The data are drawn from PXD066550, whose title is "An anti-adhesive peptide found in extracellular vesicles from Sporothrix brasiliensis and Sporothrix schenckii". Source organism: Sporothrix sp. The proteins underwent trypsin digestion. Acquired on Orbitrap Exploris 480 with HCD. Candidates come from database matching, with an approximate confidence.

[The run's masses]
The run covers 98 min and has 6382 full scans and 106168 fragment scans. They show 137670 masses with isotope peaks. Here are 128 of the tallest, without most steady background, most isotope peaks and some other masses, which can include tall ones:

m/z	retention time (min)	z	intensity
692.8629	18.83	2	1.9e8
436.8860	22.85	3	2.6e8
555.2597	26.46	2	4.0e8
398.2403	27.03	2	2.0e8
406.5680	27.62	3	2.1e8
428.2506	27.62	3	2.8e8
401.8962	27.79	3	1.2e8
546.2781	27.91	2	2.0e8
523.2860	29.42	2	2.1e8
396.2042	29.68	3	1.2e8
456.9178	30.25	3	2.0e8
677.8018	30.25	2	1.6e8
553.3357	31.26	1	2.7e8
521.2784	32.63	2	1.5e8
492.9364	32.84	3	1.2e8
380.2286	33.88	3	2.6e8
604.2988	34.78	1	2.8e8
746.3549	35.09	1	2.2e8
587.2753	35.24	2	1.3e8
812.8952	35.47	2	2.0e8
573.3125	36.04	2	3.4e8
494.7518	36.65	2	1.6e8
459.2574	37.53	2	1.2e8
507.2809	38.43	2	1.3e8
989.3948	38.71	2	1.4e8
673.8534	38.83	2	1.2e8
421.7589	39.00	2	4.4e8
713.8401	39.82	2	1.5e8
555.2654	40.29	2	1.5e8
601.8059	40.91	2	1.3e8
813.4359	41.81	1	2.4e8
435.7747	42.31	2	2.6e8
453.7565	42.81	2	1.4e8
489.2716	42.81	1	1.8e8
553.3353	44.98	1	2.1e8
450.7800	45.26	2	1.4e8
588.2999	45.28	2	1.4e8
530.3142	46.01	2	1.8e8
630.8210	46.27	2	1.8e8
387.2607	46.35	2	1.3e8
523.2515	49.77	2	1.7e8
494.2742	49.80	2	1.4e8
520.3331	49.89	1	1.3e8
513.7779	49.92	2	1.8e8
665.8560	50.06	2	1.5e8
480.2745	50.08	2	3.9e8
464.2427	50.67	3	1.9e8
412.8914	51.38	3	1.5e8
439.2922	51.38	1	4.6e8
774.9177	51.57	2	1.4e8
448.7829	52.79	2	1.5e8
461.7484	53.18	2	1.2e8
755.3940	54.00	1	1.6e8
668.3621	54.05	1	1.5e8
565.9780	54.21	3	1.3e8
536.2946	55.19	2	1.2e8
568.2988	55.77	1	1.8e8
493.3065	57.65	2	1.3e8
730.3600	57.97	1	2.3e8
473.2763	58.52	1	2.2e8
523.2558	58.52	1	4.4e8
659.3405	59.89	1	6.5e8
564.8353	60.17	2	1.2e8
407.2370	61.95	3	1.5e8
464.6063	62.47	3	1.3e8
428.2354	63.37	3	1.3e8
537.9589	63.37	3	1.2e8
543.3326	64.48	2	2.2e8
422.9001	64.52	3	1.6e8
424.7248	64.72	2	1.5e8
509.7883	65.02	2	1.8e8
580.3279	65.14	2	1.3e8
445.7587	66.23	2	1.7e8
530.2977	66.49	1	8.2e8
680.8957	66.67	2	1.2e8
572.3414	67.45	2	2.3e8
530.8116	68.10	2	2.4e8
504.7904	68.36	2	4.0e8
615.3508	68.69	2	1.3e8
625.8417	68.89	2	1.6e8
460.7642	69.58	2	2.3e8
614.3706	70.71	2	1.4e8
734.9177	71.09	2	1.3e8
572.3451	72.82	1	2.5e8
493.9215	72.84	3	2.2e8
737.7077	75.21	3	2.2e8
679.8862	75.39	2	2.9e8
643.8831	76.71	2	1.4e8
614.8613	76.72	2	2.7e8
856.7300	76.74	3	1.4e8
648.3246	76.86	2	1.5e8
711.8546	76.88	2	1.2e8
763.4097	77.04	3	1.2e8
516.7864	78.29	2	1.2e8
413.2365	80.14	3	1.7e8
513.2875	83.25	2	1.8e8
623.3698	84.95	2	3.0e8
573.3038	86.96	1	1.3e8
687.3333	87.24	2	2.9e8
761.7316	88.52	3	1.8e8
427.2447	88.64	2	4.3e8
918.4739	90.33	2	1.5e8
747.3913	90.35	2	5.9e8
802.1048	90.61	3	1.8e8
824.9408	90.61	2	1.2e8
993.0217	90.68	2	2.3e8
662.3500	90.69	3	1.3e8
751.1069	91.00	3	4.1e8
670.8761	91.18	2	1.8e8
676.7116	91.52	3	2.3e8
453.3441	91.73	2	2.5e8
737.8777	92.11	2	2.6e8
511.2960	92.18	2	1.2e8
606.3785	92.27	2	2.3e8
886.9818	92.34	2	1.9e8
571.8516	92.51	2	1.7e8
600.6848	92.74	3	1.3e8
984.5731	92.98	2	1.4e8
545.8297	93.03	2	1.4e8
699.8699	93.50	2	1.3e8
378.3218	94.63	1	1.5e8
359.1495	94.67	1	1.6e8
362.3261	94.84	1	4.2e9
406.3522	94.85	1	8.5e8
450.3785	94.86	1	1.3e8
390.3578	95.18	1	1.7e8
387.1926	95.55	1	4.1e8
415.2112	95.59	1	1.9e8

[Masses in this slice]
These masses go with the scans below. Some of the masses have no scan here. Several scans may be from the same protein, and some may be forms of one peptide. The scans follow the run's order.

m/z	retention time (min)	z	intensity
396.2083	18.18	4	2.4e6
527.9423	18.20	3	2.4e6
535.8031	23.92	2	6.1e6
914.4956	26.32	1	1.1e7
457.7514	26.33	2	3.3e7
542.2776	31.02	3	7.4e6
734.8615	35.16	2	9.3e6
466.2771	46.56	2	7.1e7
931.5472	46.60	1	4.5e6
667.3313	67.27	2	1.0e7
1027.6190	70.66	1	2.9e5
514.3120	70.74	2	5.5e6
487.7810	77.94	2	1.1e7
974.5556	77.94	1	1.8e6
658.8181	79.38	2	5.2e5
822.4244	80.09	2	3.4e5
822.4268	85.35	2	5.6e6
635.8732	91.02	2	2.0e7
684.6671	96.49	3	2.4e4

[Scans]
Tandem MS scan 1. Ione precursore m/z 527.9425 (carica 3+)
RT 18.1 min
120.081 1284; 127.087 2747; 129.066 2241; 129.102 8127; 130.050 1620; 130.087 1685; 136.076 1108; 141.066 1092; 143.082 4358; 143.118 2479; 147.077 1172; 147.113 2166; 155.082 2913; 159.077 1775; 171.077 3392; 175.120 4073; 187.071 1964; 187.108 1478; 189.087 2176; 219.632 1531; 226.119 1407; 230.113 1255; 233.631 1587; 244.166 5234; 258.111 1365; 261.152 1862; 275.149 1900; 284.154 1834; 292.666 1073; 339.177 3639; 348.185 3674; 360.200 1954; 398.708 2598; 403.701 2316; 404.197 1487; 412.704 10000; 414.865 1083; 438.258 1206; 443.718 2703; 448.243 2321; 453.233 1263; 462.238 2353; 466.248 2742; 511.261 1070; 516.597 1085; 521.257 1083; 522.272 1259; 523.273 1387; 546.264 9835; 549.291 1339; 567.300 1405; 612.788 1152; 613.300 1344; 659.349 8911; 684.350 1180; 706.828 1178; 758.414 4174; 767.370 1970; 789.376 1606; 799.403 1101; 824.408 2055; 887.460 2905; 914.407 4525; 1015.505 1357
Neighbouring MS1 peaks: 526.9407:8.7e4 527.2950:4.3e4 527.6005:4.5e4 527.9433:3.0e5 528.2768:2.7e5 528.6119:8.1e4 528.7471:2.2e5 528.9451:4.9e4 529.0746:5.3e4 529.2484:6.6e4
Ion assignments:
* 175.120 = y1
* 360.200 = y3
* 546.264 = y5
* 659.349 = y6
* 758.414 = y7
* 887.460 = y8
* 1015.505 = y9
* 466.248 = b4
* 233.631 = b4^2+
* 567.300 = b5
* 284.154 = b5^2+
* 348.185 = b6^2+
* 824.408 = b7
* 412.704 = b7^2+
* 462.238 = b8^2+
* 448.243 = b4-H2O
* 549.291 = b5-H2O
* 275.149 = b5-H2O^2+
* 339.177 = b6-H2O^2+
* 403.701 = b7-H2O^2+
* 404.197 = b7-NH3^2+
* 453.233 = b8-H2O^2+
* 438.258 = a4
* 522.272 = parent-NH3^3+
* 159.077 = int. GE-CO
* 187.071 = int. GE
* 230.113 = int. TQ
* 258.111 = int. QE
Proposed peptide: RATHTQEVLGEQGR
Est. probability: 0.99
Not ruled out: none
From: 40S ribosomal protein S3 (RPS3, A0ABP0DY83, Sporothrix epigloea)

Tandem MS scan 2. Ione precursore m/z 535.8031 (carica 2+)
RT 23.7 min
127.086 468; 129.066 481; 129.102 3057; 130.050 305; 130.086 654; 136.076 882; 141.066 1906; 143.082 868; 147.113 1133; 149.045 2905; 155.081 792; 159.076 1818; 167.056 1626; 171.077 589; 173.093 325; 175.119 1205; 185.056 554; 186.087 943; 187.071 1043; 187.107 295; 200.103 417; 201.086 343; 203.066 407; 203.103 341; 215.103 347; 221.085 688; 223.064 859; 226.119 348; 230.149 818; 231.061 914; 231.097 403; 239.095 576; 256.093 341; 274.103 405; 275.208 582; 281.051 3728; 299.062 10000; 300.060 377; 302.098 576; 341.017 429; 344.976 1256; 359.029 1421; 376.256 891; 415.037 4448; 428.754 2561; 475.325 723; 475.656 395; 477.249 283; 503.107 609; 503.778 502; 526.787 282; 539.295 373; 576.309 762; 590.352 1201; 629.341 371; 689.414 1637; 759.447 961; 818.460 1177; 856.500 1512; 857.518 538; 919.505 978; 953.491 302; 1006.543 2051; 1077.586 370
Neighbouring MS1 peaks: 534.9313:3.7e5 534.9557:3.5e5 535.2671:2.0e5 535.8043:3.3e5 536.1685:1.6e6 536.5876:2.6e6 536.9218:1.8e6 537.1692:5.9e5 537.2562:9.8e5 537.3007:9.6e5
Ion assignments: nothing assigned
Proposed peptide: not identified

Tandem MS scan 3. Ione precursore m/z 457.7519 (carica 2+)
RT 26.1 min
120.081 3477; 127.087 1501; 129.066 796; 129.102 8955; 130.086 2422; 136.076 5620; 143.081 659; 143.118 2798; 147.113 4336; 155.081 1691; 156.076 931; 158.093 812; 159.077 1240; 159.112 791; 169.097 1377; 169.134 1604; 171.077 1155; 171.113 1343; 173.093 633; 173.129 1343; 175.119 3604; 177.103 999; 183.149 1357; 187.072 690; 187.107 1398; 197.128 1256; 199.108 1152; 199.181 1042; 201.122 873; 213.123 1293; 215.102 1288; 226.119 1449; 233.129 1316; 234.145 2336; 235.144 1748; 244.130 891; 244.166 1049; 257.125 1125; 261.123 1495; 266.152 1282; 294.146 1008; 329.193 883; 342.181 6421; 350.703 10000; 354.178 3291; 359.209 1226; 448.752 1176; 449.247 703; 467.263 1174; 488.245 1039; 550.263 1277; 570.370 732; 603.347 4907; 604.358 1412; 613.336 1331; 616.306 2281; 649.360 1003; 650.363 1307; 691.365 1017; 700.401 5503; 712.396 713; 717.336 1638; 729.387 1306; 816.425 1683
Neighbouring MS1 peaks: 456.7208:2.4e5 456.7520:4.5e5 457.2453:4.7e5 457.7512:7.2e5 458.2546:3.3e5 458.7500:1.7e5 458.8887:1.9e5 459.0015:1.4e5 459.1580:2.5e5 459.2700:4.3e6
Ion assignments:
* 147.113 = y1
* 234.145 = y2
* 603.347 = y6
* 700.401 = y7
* 350.703 = y7^2+
* 215.102 = b2
* 129.102 = y1-H2O
* 130.086 = y1-NH3
* 294.146 = b3-H2O
* 550.263 = b6-H2O
* 187.107 = a2
* 226.119 = int. PGA
* 257.125 = int. GAQ
* 354.178 = int. PGAQ
* 467.263 = int. PGAQI
Proposed peptide: (+42.01)-ATPGAQISK
Est. probability: 0.95
Not ruled out: none
From: 40S ribosomal protein S3 (RPS3, A0ABP0DY83, Sporothrix epigloea)

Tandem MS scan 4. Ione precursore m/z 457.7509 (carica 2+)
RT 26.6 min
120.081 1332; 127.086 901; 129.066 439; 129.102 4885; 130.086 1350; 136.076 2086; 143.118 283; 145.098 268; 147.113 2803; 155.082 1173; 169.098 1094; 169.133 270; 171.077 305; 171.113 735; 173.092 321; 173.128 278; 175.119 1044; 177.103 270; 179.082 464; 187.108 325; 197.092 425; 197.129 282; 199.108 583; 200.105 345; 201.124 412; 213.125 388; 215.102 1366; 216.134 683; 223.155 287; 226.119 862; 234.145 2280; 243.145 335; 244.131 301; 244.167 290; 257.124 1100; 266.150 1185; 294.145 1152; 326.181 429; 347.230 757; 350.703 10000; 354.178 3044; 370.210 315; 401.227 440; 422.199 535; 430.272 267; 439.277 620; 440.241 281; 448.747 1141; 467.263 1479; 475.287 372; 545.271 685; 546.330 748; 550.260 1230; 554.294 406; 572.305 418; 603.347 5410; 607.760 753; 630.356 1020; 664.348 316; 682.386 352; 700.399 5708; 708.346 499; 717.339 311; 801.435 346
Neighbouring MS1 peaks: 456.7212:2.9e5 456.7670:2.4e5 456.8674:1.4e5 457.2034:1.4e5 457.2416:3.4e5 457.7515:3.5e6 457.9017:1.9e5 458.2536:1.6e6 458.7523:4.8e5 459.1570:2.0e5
Same precursor as scan 3. Recurring here: scan 3's b2, y1, y2, y6, y7 and y7^2+.
Ion assignments:
* 147.113 = y1
* 234.145 = y2
* 347.230 = y3
* 475.287 = y4
* 546.330 = y5
* 603.347 = y6
* 700.399 = y7
* 350.703 = y7^2+
* 401.227 = y8^2+
* 215.102 = b2
* 129.102 = y1-H2O
* 130.086 = y1-NH3
* 216.134 = y2-H2O
* 682.386 = y7-H2O
* 197.092 = b2-H2O
* 294.145 = b3-H2O
* 550.260 = b6-H2O
* 187.108 = a2
* 448.747 = parent-H2O^2+
* 127.086 = int. PG-CO
* 129.066 = int. GA
* 155.082 = int. PG
* 171.113 = int. TP-CO
* 173.128 = int. IS-CO
* 199.108 = int. TP
* 200.105 = int. AQ
* 201.124 = int. IS
* 226.119 = int. PGA
* 257.124 = int. GAQ
* 354.178 = int. PGAQ
* 370.210 = int. GAQI
* 467.263 = int. PGAQI
* 554.294 = int. PGAQIS
Proposed peptide: (+42.01)-ATPGAQISK
Est. probability: 0.99
Not ruled out: none
From: 40S ribosomal protein S3 (RPS3, A0ABP0DY83, Sporothrix epigloea)

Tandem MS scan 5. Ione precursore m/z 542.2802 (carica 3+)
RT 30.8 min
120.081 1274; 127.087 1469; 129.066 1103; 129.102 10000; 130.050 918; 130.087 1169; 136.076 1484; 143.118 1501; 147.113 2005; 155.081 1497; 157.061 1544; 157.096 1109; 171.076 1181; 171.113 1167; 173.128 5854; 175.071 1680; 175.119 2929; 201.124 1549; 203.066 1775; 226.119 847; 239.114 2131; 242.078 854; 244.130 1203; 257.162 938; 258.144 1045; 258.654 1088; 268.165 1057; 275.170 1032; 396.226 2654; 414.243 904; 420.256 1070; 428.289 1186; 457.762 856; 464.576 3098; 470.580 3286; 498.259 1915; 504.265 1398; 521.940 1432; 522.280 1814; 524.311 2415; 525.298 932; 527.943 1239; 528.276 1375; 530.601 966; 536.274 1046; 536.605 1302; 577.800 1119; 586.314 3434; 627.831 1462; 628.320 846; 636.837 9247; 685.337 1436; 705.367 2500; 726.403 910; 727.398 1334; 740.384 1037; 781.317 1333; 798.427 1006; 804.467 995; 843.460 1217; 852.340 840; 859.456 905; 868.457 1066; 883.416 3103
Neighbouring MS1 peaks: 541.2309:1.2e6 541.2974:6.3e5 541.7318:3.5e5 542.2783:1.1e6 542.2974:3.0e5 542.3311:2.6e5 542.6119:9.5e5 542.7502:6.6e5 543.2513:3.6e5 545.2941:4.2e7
Ion assignments:
* 175.119 = y1
* 258.654 = y4^2+
* 457.762 = y8^2+
* 522.280 = y9^2+
* 586.314 = y10^2+
* 636.837 = y11^2+
* 705.367 = y12^2+
* 470.580 = y12^3+
* 504.265 = y13^3+
* 628.320 = y5-NH3
* 685.337 = y6-NH3
* 798.427 = y7-NH3
* 577.800 = y10-NH3^2+
* 627.831 = y11-H2O^2+
* 536.274 = parent-H2O^3+
* 536.605 = parent-NH3^3+
Proposed peptide: (+43.01)-ATHTQEVLGEQGRR
Est. probability: 0.75
Not ruled out: something else (confidence 0.25)
From: 40S ribosomal protein S3 (RPS3, A0ABP0DY83, Sporothrix epigloea), if the peptide is right

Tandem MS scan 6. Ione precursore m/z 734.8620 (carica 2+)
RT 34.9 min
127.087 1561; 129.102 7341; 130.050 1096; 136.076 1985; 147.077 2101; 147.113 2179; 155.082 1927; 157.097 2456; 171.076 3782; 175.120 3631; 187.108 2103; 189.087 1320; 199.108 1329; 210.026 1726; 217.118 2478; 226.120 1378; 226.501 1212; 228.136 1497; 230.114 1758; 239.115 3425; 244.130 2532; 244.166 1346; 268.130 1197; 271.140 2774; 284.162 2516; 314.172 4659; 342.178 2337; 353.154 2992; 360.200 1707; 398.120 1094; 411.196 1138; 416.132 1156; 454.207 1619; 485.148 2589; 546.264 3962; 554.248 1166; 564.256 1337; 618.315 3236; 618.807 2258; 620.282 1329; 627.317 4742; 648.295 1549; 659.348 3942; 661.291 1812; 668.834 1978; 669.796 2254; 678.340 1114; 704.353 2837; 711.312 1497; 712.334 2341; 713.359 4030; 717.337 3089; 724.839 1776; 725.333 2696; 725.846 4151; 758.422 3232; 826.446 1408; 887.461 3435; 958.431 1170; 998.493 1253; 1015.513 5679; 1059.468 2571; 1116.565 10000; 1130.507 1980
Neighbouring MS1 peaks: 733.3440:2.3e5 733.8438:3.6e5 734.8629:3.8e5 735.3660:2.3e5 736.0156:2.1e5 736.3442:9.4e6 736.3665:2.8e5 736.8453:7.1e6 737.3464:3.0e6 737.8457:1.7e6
Against scan 1, the neutral mass is about 113.10 Da lighter. The peaks in common include scan 1's y1, y3, y5, y6, y7, y8 and y9. Shifted by that mass: that scan's b4 to 353.154 (b3 here), b5 to 454.207 (b4 here), b7 to 711.312 (b6 here).
Ion assignments:
* 175.120 = y1
* 360.200 = y3
* 546.264 = y5
* 659.348 = y6
* 758.422 = y7
* 887.461 = y8
* 1015.513 = y9
* 1116.565 = y10
* 627.317 = y11^2+
* 353.154 = b3
* 454.207 = b4
* 711.312 = b6
* 998.493 = y9-NH3
* 618.315 = y11-H2O^2+
* 618.807 = y11-NH3^2+
* 668.834 = y12-H2O^2+
* 564.256 = b5-H2O
Proposed peptide: (+43.01)-ATHTQEVLGEQGR
Est. probability: 0.80
Not ruled out: something else (confidence 0.20)
From: 40S ribosomal protein S3 (RPS3, A0ABP0DY83, Sporothrix epigloea), if the peptide is right

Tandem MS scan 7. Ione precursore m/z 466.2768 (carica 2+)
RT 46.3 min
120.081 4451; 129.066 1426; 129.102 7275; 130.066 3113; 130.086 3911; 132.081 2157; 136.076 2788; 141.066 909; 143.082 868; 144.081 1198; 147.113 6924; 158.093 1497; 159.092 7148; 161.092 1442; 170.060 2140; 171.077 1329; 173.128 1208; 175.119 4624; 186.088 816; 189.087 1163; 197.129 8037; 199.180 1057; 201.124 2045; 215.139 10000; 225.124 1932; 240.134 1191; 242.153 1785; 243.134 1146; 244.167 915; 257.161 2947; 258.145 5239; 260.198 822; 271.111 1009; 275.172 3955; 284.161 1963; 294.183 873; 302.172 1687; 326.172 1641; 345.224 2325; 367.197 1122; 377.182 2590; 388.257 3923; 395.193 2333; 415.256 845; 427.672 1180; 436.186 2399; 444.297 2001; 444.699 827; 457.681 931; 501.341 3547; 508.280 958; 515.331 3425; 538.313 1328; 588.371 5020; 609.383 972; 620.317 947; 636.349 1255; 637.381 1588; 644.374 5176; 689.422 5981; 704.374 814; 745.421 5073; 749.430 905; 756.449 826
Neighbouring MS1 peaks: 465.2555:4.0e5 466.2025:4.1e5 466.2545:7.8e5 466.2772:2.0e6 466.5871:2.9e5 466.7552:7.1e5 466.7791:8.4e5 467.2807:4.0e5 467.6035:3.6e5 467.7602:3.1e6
Ion assignments:
* 147.113 = y1
* 275.172 = y2
* 388.257 = y3
* 501.341 = y4
* 588.371 = y5
* 689.422 = y6
* 243.134 = b2
* 129.102 = y1-H2O
* 130.086 = y1-NH3
* 257.161 = y2-H2O
* 258.145 = y2-NH3
* 225.124 = b2-H2O
* 326.172 = b3-H2O
* 215.139 = a2
* 284.161 = int. LTS-H2O
* 302.172 = int. LTS
* 415.256 = int. LTSL
Proposed peptide: ELTSLIQK
Est. probability: 0.99
Not ruled out: none
From: 40S ribosomal protein S3 (RPS3, A0ABP0DY83, Sporothrix epigloea)

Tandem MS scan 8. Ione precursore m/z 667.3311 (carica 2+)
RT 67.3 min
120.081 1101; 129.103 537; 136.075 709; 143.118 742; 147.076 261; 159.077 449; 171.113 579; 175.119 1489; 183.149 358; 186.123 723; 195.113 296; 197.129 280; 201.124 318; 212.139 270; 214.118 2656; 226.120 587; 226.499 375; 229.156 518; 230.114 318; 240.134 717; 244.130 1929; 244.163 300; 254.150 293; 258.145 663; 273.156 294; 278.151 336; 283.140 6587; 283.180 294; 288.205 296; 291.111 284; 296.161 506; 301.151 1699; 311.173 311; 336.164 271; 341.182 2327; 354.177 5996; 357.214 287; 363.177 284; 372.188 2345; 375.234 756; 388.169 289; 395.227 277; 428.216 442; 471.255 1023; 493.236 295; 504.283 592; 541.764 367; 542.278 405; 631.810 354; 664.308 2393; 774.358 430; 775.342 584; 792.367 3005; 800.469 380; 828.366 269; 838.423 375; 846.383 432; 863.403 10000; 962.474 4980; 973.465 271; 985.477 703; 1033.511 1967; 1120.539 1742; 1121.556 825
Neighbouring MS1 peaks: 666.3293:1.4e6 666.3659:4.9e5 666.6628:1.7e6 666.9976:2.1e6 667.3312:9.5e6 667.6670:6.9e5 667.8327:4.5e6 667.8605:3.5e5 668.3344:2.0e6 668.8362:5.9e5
Ion assignments:
* 175.119 = y1
* 288.205 = y2
* 375.234 = y3
* 504.283 = y4
* 664.308 = y5
* 792.367 = y6
* 863.403 = y7
* 962.474 = y8
* 1033.511 = y9
* 1120.539 = y10
* 214.118 = b2
* 301.151 = b3
* 372.188 = b4
* 471.255 = b5
* 774.358 = y6-H2O
* 775.342 = y6-NH3
* 388.169 = y6-NH3^2+
* 846.383 = y7-NH3
* 283.140 = b3-H2O
* 354.177 = b4-H2O
* 186.123 = a2
* 273.156 = a3
* 143.118 = int. AV-CO
* 159.077 = int. SA
* 171.113 = int. AV
* 201.124 = int. LS
* 240.134 = int. SAV-H2O
* 258.145 = int. SAV
Proposed peptide: (+43.01)-GLSAVAQC(+57.02)ESLR
Est. probability: 0.85
Not ruled out: something else (confidence 0.15)
From: 40S ribosomal protein S3 (RPS3, A0ABP0DY83, Sporothrix epigloea)

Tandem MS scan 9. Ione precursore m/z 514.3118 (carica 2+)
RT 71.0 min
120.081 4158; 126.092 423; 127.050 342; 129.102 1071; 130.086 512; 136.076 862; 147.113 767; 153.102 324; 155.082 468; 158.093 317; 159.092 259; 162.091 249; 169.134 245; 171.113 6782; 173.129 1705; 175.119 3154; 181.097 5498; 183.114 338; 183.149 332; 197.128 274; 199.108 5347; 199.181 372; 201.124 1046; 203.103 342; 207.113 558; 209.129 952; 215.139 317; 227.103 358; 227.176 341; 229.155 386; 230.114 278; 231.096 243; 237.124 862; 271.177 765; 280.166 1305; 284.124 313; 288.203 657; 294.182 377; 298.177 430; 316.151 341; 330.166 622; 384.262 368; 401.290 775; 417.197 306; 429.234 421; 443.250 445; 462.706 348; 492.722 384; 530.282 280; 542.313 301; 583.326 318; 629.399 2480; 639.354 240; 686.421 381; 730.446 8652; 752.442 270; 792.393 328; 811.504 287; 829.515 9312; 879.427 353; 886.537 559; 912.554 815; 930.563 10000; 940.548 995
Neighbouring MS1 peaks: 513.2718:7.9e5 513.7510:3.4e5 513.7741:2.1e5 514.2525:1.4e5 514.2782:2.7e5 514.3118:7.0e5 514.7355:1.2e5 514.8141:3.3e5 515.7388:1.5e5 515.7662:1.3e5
Ion assignments:
* 175.119 = y1
* 288.203 = y2
* 401.290 = y3
* 629.399 = y5
* 730.446 = y6
* 829.515 = y7
* 930.563 = y8
* 199.108 = b2
* 298.177 = b3
* 158.093 = y1-NH3
* 271.177 = y2-NH3
* 384.262 = y3-NH3
* 811.504 = y7-H2O
* 912.554 = y8-H2O
* 181.097 = b2-H2O
* 280.166 = b3-H2O
* 171.113 = a2
* 173.129 = int. TV-CO
* 183.114 = int. TV-H2O
* 199.181 = int. II-CO
* 201.124 = int. TV
* 227.176 = int. II
* 316.151 = int. VTD
* 330.166 = int. TDI
* 417.197 = int. TVTD
* 429.234 = int. VTDI
* 443.250 = int. TDII
Proposed peptide: PTVTDIIIR
Est. probability: 0.99
Not ruled out: none
From: 40S ribosomal protein S3 (RPS3, A0ABP0DY83, Sporothrix epigloea)

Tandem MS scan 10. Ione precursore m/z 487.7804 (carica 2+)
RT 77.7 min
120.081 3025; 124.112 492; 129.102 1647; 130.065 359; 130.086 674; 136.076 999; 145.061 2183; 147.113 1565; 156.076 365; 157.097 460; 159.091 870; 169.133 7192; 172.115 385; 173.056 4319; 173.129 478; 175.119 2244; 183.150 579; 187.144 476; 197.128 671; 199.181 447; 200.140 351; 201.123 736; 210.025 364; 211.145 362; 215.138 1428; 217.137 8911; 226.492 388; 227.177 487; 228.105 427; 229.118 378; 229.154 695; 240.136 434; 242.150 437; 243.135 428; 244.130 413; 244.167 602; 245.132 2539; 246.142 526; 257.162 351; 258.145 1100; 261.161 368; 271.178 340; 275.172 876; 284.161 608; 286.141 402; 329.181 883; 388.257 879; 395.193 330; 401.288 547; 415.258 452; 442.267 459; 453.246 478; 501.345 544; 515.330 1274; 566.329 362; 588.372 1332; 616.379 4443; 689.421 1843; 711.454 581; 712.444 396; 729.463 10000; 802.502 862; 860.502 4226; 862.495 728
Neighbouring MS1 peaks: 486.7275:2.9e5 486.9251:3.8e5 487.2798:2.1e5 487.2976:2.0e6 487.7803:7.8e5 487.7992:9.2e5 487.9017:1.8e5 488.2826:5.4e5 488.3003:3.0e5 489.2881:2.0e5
Compared with scan 7, this peptide measures about 43.01 Da heavier. Recurring here: scan 7's y1, y2, y3, y4, y5 and y6. Shifted by that mass: that scan's b2 to 286.141.
Ion assignments:
* 147.113 = y1
* 275.172 = y2
* 388.257 = y3
* 501.345 = y4
* 588.372 = y5
* 689.421 = y6
* 802.502 = y7
* 173.056 = b1
* 286.141 = b2
* 129.102 = y1-H2O
* 130.086 = y1-NH3
* 257.162 = y2-H2O
* 145.061 = a1
* 258.145 = a2
Proposed peptide: (+43.01)-ELTSLIQK
Est. probability: 0.90
Not ruled out: none
From: 40S ribosomal protein S3 (RPS3, A0ABP0DY83, Sporothrix epigloea)

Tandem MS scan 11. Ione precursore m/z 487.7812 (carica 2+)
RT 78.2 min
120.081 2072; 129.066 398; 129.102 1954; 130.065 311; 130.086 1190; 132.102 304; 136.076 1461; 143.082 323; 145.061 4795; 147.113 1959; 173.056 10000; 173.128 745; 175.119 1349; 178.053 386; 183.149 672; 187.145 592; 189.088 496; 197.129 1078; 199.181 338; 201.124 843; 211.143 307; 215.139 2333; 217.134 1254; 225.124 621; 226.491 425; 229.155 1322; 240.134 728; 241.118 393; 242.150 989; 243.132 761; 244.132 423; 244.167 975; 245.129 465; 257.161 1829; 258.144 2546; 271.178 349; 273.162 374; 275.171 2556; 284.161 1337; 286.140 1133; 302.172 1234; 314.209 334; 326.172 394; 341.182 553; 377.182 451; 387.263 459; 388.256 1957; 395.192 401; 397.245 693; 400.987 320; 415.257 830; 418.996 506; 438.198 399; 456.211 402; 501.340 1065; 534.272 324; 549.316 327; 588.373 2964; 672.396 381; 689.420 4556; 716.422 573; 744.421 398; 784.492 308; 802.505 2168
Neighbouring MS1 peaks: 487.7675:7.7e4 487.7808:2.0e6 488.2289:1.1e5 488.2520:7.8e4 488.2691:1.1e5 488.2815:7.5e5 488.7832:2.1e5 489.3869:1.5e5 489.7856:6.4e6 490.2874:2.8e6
The same precursor as scan 10. The peaks in common include scan 10's b2, y1, y2, y3, y4, y5, y6 and y7.
Ion assignments:
* 147.113 = y1
* 275.171 = y2
* 388.256 = y3
* 501.340 = y4
* 588.373 = y5
* 689.420 = y6
* 802.505 = y7
* 173.056 = b1
* 286.140 = b2
* 129.102 = y1-H2O
* 130.086 = y1-NH3
* 257.161 = y2-H2O
* 672.396 = y6-NH3
* 784.492 = y7-H2O
* 456.211 = b4-H2O
* 145.061 = a1
* 258.144 = a2
* 173.128 = int. SL-CO
* 187.145 = int. LT-CO
* 189.088 = int. TS
* 197.129 = int. LT-H2O
* 201.124 = int. SL
* 215.139 = int. LT
* 242.150 = int. IQ
* 284.161 = int. LTS-H2O
* 302.172 = int. LTS
* 314.209 = int. SLI
* 415.257 = int. LTSL
Proposed peptide: (+43.01)-ELTSLIQK
Est. probability: 0.90
Not ruled out: none
From: 40S ribosomal protein S3 (RPS3, A0ABP0DY83, Sporothrix epigloea)

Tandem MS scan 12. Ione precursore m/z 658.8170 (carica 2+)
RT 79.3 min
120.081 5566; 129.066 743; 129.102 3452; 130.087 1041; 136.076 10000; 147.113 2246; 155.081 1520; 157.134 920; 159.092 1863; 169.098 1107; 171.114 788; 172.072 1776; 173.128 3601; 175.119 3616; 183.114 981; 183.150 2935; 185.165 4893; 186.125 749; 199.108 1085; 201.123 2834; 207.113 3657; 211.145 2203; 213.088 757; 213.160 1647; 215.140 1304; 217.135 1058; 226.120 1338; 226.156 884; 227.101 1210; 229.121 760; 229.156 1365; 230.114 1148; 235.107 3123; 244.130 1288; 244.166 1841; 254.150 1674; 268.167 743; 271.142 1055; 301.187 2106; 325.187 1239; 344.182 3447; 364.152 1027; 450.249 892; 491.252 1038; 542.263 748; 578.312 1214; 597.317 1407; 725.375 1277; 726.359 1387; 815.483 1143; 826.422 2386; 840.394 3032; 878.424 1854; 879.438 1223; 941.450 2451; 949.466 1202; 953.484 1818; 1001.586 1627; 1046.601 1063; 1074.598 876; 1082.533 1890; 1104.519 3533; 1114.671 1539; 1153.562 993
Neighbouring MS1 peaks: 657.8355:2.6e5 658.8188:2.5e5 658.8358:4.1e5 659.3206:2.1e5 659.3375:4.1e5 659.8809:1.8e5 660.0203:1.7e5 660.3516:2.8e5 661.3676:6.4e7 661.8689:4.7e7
Ion assignments:
* 175.119 = y1
* 450.249 = y3
* 597.317 = y4
* 726.359 = y5
* 840.394 = y6
* 953.484 = y7
* 1082.533 = y8
* 1153.562 = y9
* 235.107 = b2
* 364.152 = b3
* 207.113 = a2
* 120.081 = imm. F
* 136.076 = imm. Y
Proposed peptide: YAELNEFFQR
Est. probability: 0.99
Not ruled out: none
From: 40S ribosomal protein S3 (RPS3, A0ABP0DY83, Sporothrix epigloea)

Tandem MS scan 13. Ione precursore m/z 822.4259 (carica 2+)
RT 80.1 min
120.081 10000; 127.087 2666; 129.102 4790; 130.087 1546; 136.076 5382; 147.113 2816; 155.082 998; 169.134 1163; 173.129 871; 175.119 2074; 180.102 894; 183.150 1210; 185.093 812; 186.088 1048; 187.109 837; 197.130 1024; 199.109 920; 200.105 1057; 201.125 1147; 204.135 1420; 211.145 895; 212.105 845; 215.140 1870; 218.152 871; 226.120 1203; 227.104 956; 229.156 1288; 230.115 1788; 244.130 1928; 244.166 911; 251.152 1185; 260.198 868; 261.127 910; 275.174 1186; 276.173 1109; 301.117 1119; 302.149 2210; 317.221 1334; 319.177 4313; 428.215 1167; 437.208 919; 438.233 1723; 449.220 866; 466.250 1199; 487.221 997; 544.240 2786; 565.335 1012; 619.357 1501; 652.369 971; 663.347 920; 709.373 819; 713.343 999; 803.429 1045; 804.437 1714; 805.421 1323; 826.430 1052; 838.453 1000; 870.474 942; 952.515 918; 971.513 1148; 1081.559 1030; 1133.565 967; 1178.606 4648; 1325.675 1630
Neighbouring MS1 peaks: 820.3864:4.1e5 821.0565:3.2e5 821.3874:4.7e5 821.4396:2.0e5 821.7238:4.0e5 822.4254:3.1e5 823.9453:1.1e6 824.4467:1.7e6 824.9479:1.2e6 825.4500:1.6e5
Ion assignments:
* 147.113 = y1
* 218.152 = y2
* 565.335 = y5
* 652.369 = y6
* 952.515 = y9
* 1081.559 = y10
* 1178.606 = y11
* 1325.675 = y12
* 663.347 = y12^2+
* 319.177 = b2
* 466.250 = b3
* 129.102 = y1-H2O
* 130.087 = y1-NH3
* 201.125 = y2-NH3
* 302.149 = b2-NH3
* 449.220 = b3-NH3
* 187.109 = int. SV
* 199.109 = int. PE-CO
* 227.104 = int. PE
* 276.173 = int. KF
* 120.081 = imm. F
* 136.076 = imm. Y
Proposed peptide: (+43.01)-FKFPENSVSLYAAK
Est. probability: 0.85
Not ruled out: something else (confidence 0.15)
From: 40S ribosomal protein S3 (RPS3, A0ABP0DY83, Sporothrix epigloea)

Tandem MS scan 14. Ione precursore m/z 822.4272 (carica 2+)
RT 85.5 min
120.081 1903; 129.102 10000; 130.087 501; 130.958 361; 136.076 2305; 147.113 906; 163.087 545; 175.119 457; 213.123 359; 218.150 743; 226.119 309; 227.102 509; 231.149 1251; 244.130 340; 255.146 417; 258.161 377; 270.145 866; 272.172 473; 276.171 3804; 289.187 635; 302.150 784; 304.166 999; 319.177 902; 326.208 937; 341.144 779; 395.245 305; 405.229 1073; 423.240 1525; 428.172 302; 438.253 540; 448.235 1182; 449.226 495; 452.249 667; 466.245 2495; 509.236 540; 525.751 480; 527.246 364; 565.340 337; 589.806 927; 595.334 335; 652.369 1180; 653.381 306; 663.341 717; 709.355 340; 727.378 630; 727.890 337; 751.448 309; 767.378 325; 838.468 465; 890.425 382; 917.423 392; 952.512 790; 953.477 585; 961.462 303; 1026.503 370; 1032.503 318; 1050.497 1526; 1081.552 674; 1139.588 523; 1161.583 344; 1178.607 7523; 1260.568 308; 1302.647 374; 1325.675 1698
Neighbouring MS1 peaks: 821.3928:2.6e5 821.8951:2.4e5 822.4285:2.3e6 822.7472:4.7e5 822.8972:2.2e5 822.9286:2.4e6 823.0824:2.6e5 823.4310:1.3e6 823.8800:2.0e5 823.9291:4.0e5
The same precursor as scan 13, but 5 min later. Recurring here: that scan's y2, y5, y6, y9, y10, y11, y12 and y12^2+.
Ion assignments:
* 147.113 = y1
* 218.150 = y2
* 289.187 = y3
* 452.249 = y4
* 565.340 = y5
* 652.369 = y6
* 838.468 = y8
* 952.512 = y9
* 1081.552 = y10
* 1178.607 = y11
* 589.806 = y11^2+
* 1325.675 = y12
* 663.341 = y12^2+
* 319.177 = b2
* 466.245 = b3
* 129.102 = y1-H2O
* 130.087 = y1-NH3
* 1161.583 = y11-NH3
* 302.150 = b2-NH3
* 448.235 = b3-H2O
* 163.087 = a1
* 438.253 = a3
* 227.102 = int. PE
* 276.171 = int. KF
* 341.144 = int. PEN
* 527.246 = int. PENSV
* 120.081 = imm. F
* 136.076 = imm. Y
Proposed peptide: (+43.01)-FKFPENSVSLYAAK
Est. probability: 0.85
Not ruled out: something else (confidence 0.15)
From: 40S ribosomal protein S3 (RPS3, A0ABP0DY83, Sporothrix epigloea)

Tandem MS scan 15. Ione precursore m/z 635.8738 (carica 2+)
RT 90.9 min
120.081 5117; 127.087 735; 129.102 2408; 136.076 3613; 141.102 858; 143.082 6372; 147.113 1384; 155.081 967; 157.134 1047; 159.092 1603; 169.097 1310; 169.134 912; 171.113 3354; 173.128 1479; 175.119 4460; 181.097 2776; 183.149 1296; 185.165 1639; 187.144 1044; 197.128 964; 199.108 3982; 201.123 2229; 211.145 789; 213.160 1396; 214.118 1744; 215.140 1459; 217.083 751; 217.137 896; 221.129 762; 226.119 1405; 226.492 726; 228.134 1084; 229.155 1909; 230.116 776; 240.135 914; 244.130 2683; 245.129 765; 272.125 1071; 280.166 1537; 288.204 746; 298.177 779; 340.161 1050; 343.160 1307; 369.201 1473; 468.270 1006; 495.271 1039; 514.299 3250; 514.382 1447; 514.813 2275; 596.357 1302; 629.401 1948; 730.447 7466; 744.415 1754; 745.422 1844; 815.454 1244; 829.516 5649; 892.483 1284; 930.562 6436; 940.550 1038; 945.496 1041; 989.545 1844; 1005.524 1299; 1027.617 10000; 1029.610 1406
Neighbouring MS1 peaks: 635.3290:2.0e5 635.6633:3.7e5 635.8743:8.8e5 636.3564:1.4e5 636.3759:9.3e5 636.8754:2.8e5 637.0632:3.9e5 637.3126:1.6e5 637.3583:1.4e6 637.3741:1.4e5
Compared with scan 9, the neutral mass is about 243.12 Da heavier. Shared peaks include that scan's y1, y2, y5, y6, y7 and y8.
Ion assignments:
* 175.119 = y1
* 288.204 = y2
* 629.401 = y5
* 730.447 = y6
* 829.516 = y7
* 930.562 = y8
* 1027.617 = y9
* 143.082 = b1
* 244.130 = b2
* 226.119 = b2-H2O
* 280.166 = int. PTV-H2O
* 298.177 = int. PTV
Proposed peptide: (+43.01)-VTPTVTDIIIR
Est. probability: 0.85
Not ruled out: something else (confidence 0.15)
From: 40S ribosomal protein S3 (RPS3, A0ABP0DY83, Sporothrix epigloea)

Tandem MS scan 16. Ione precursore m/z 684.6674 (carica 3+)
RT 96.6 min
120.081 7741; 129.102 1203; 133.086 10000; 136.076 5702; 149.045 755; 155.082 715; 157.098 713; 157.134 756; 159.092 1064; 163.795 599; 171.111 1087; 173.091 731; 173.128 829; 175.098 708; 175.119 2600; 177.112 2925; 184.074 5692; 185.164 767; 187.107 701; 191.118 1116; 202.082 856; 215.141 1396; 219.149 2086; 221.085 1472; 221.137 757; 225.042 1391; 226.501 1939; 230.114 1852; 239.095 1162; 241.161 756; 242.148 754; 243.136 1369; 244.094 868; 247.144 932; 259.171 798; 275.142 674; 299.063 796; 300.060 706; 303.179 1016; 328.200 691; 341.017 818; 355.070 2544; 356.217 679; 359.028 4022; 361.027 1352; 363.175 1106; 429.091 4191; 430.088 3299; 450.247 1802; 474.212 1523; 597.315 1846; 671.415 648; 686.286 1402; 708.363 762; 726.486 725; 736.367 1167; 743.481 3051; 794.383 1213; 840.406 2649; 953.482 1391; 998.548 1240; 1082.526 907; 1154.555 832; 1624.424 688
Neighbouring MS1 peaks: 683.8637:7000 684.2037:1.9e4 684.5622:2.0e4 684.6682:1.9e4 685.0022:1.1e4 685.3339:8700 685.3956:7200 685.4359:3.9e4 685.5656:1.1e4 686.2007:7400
Relative to scan 12, this peptide measures about 735.36 Da heavier. Recurring here: that scan's y1, y3, y4, y6, y7 and y8.
Ion assignments:
* 175.119 = y1
* 303.179 = y2
* 450.247 = y3
* 597.315 = y4
* 840.406 = y6
* 953.482 = y7
* 1082.526 = y8
* 247.144 = b2
* 736.367 = b7
* 219.149 = a2
* 244.094 = int. ADG
* 120.081 = imm. F
* 136.076 = imm. Y
Proposed peptide: FVADGVFYAELNEFFQR
Est. probability: 0.98
Not ruled out: none
From: 40S ribosomal protein S3 (RPS3, A0ABP0DY83, Sporothrix epigloea)

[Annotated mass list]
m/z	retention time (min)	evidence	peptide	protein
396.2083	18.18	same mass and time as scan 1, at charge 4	RATHTQEVLGEQGR	RPS3
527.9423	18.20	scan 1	RATHTQEVLGEQGR	RPS3
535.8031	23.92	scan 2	no label	-
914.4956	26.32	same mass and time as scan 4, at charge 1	(+42.01)-ATPGAQISK	RPS3
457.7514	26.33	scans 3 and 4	(+42.01)-ATPGAQISK	RPS3
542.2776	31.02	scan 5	(+43.01)-ATHTQEVLGEQGRR (uncertain)	RPS3, if the peptide is right
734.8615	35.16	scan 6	(+43.01)-ATHTQEVLGEQGR (uncertain)	RPS3, if the peptide is right
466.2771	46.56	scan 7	ELTSLIQK	RPS3
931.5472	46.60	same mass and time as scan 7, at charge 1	ELTSLIQK	RPS3
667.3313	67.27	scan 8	(+43.01)-GLSAVAQC(+57.02)ESLR	RPS3
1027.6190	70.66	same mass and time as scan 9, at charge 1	PTVTDIIIR	RPS3
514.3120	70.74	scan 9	PTVTDIIIR	RPS3
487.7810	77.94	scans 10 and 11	(+43.01)-ELTSLIQK	RPS3
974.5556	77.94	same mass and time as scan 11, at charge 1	(+43.01)-ELTSLIQK	RPS3
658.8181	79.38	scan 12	YAELNEFFQR	RPS3
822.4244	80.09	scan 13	(+43.01)-FKFPENSVSLYAAK	RPS3
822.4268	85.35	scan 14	(+43.01)-FKFPENSVSLYAAK	RPS3
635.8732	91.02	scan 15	(+43.01)-VTPTVTDIIIR	RPS3
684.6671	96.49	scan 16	FVADGVFYAELNEFFQR	RPS3

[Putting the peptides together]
- Scans 1, 3, 4, 7, 8, 9, 10, 11, 12, 13, 14, 15 and 16: 9 peptides of 40S ribosomal protein S3 (RPS3, A0ABP0DY83, Sporothrix epigloea). These scans cover residues 2-10, 14-30, 44-67, 71-78, 80-93 and 98-109 of its 375 residues. Scans 5 and 6 may belong here too.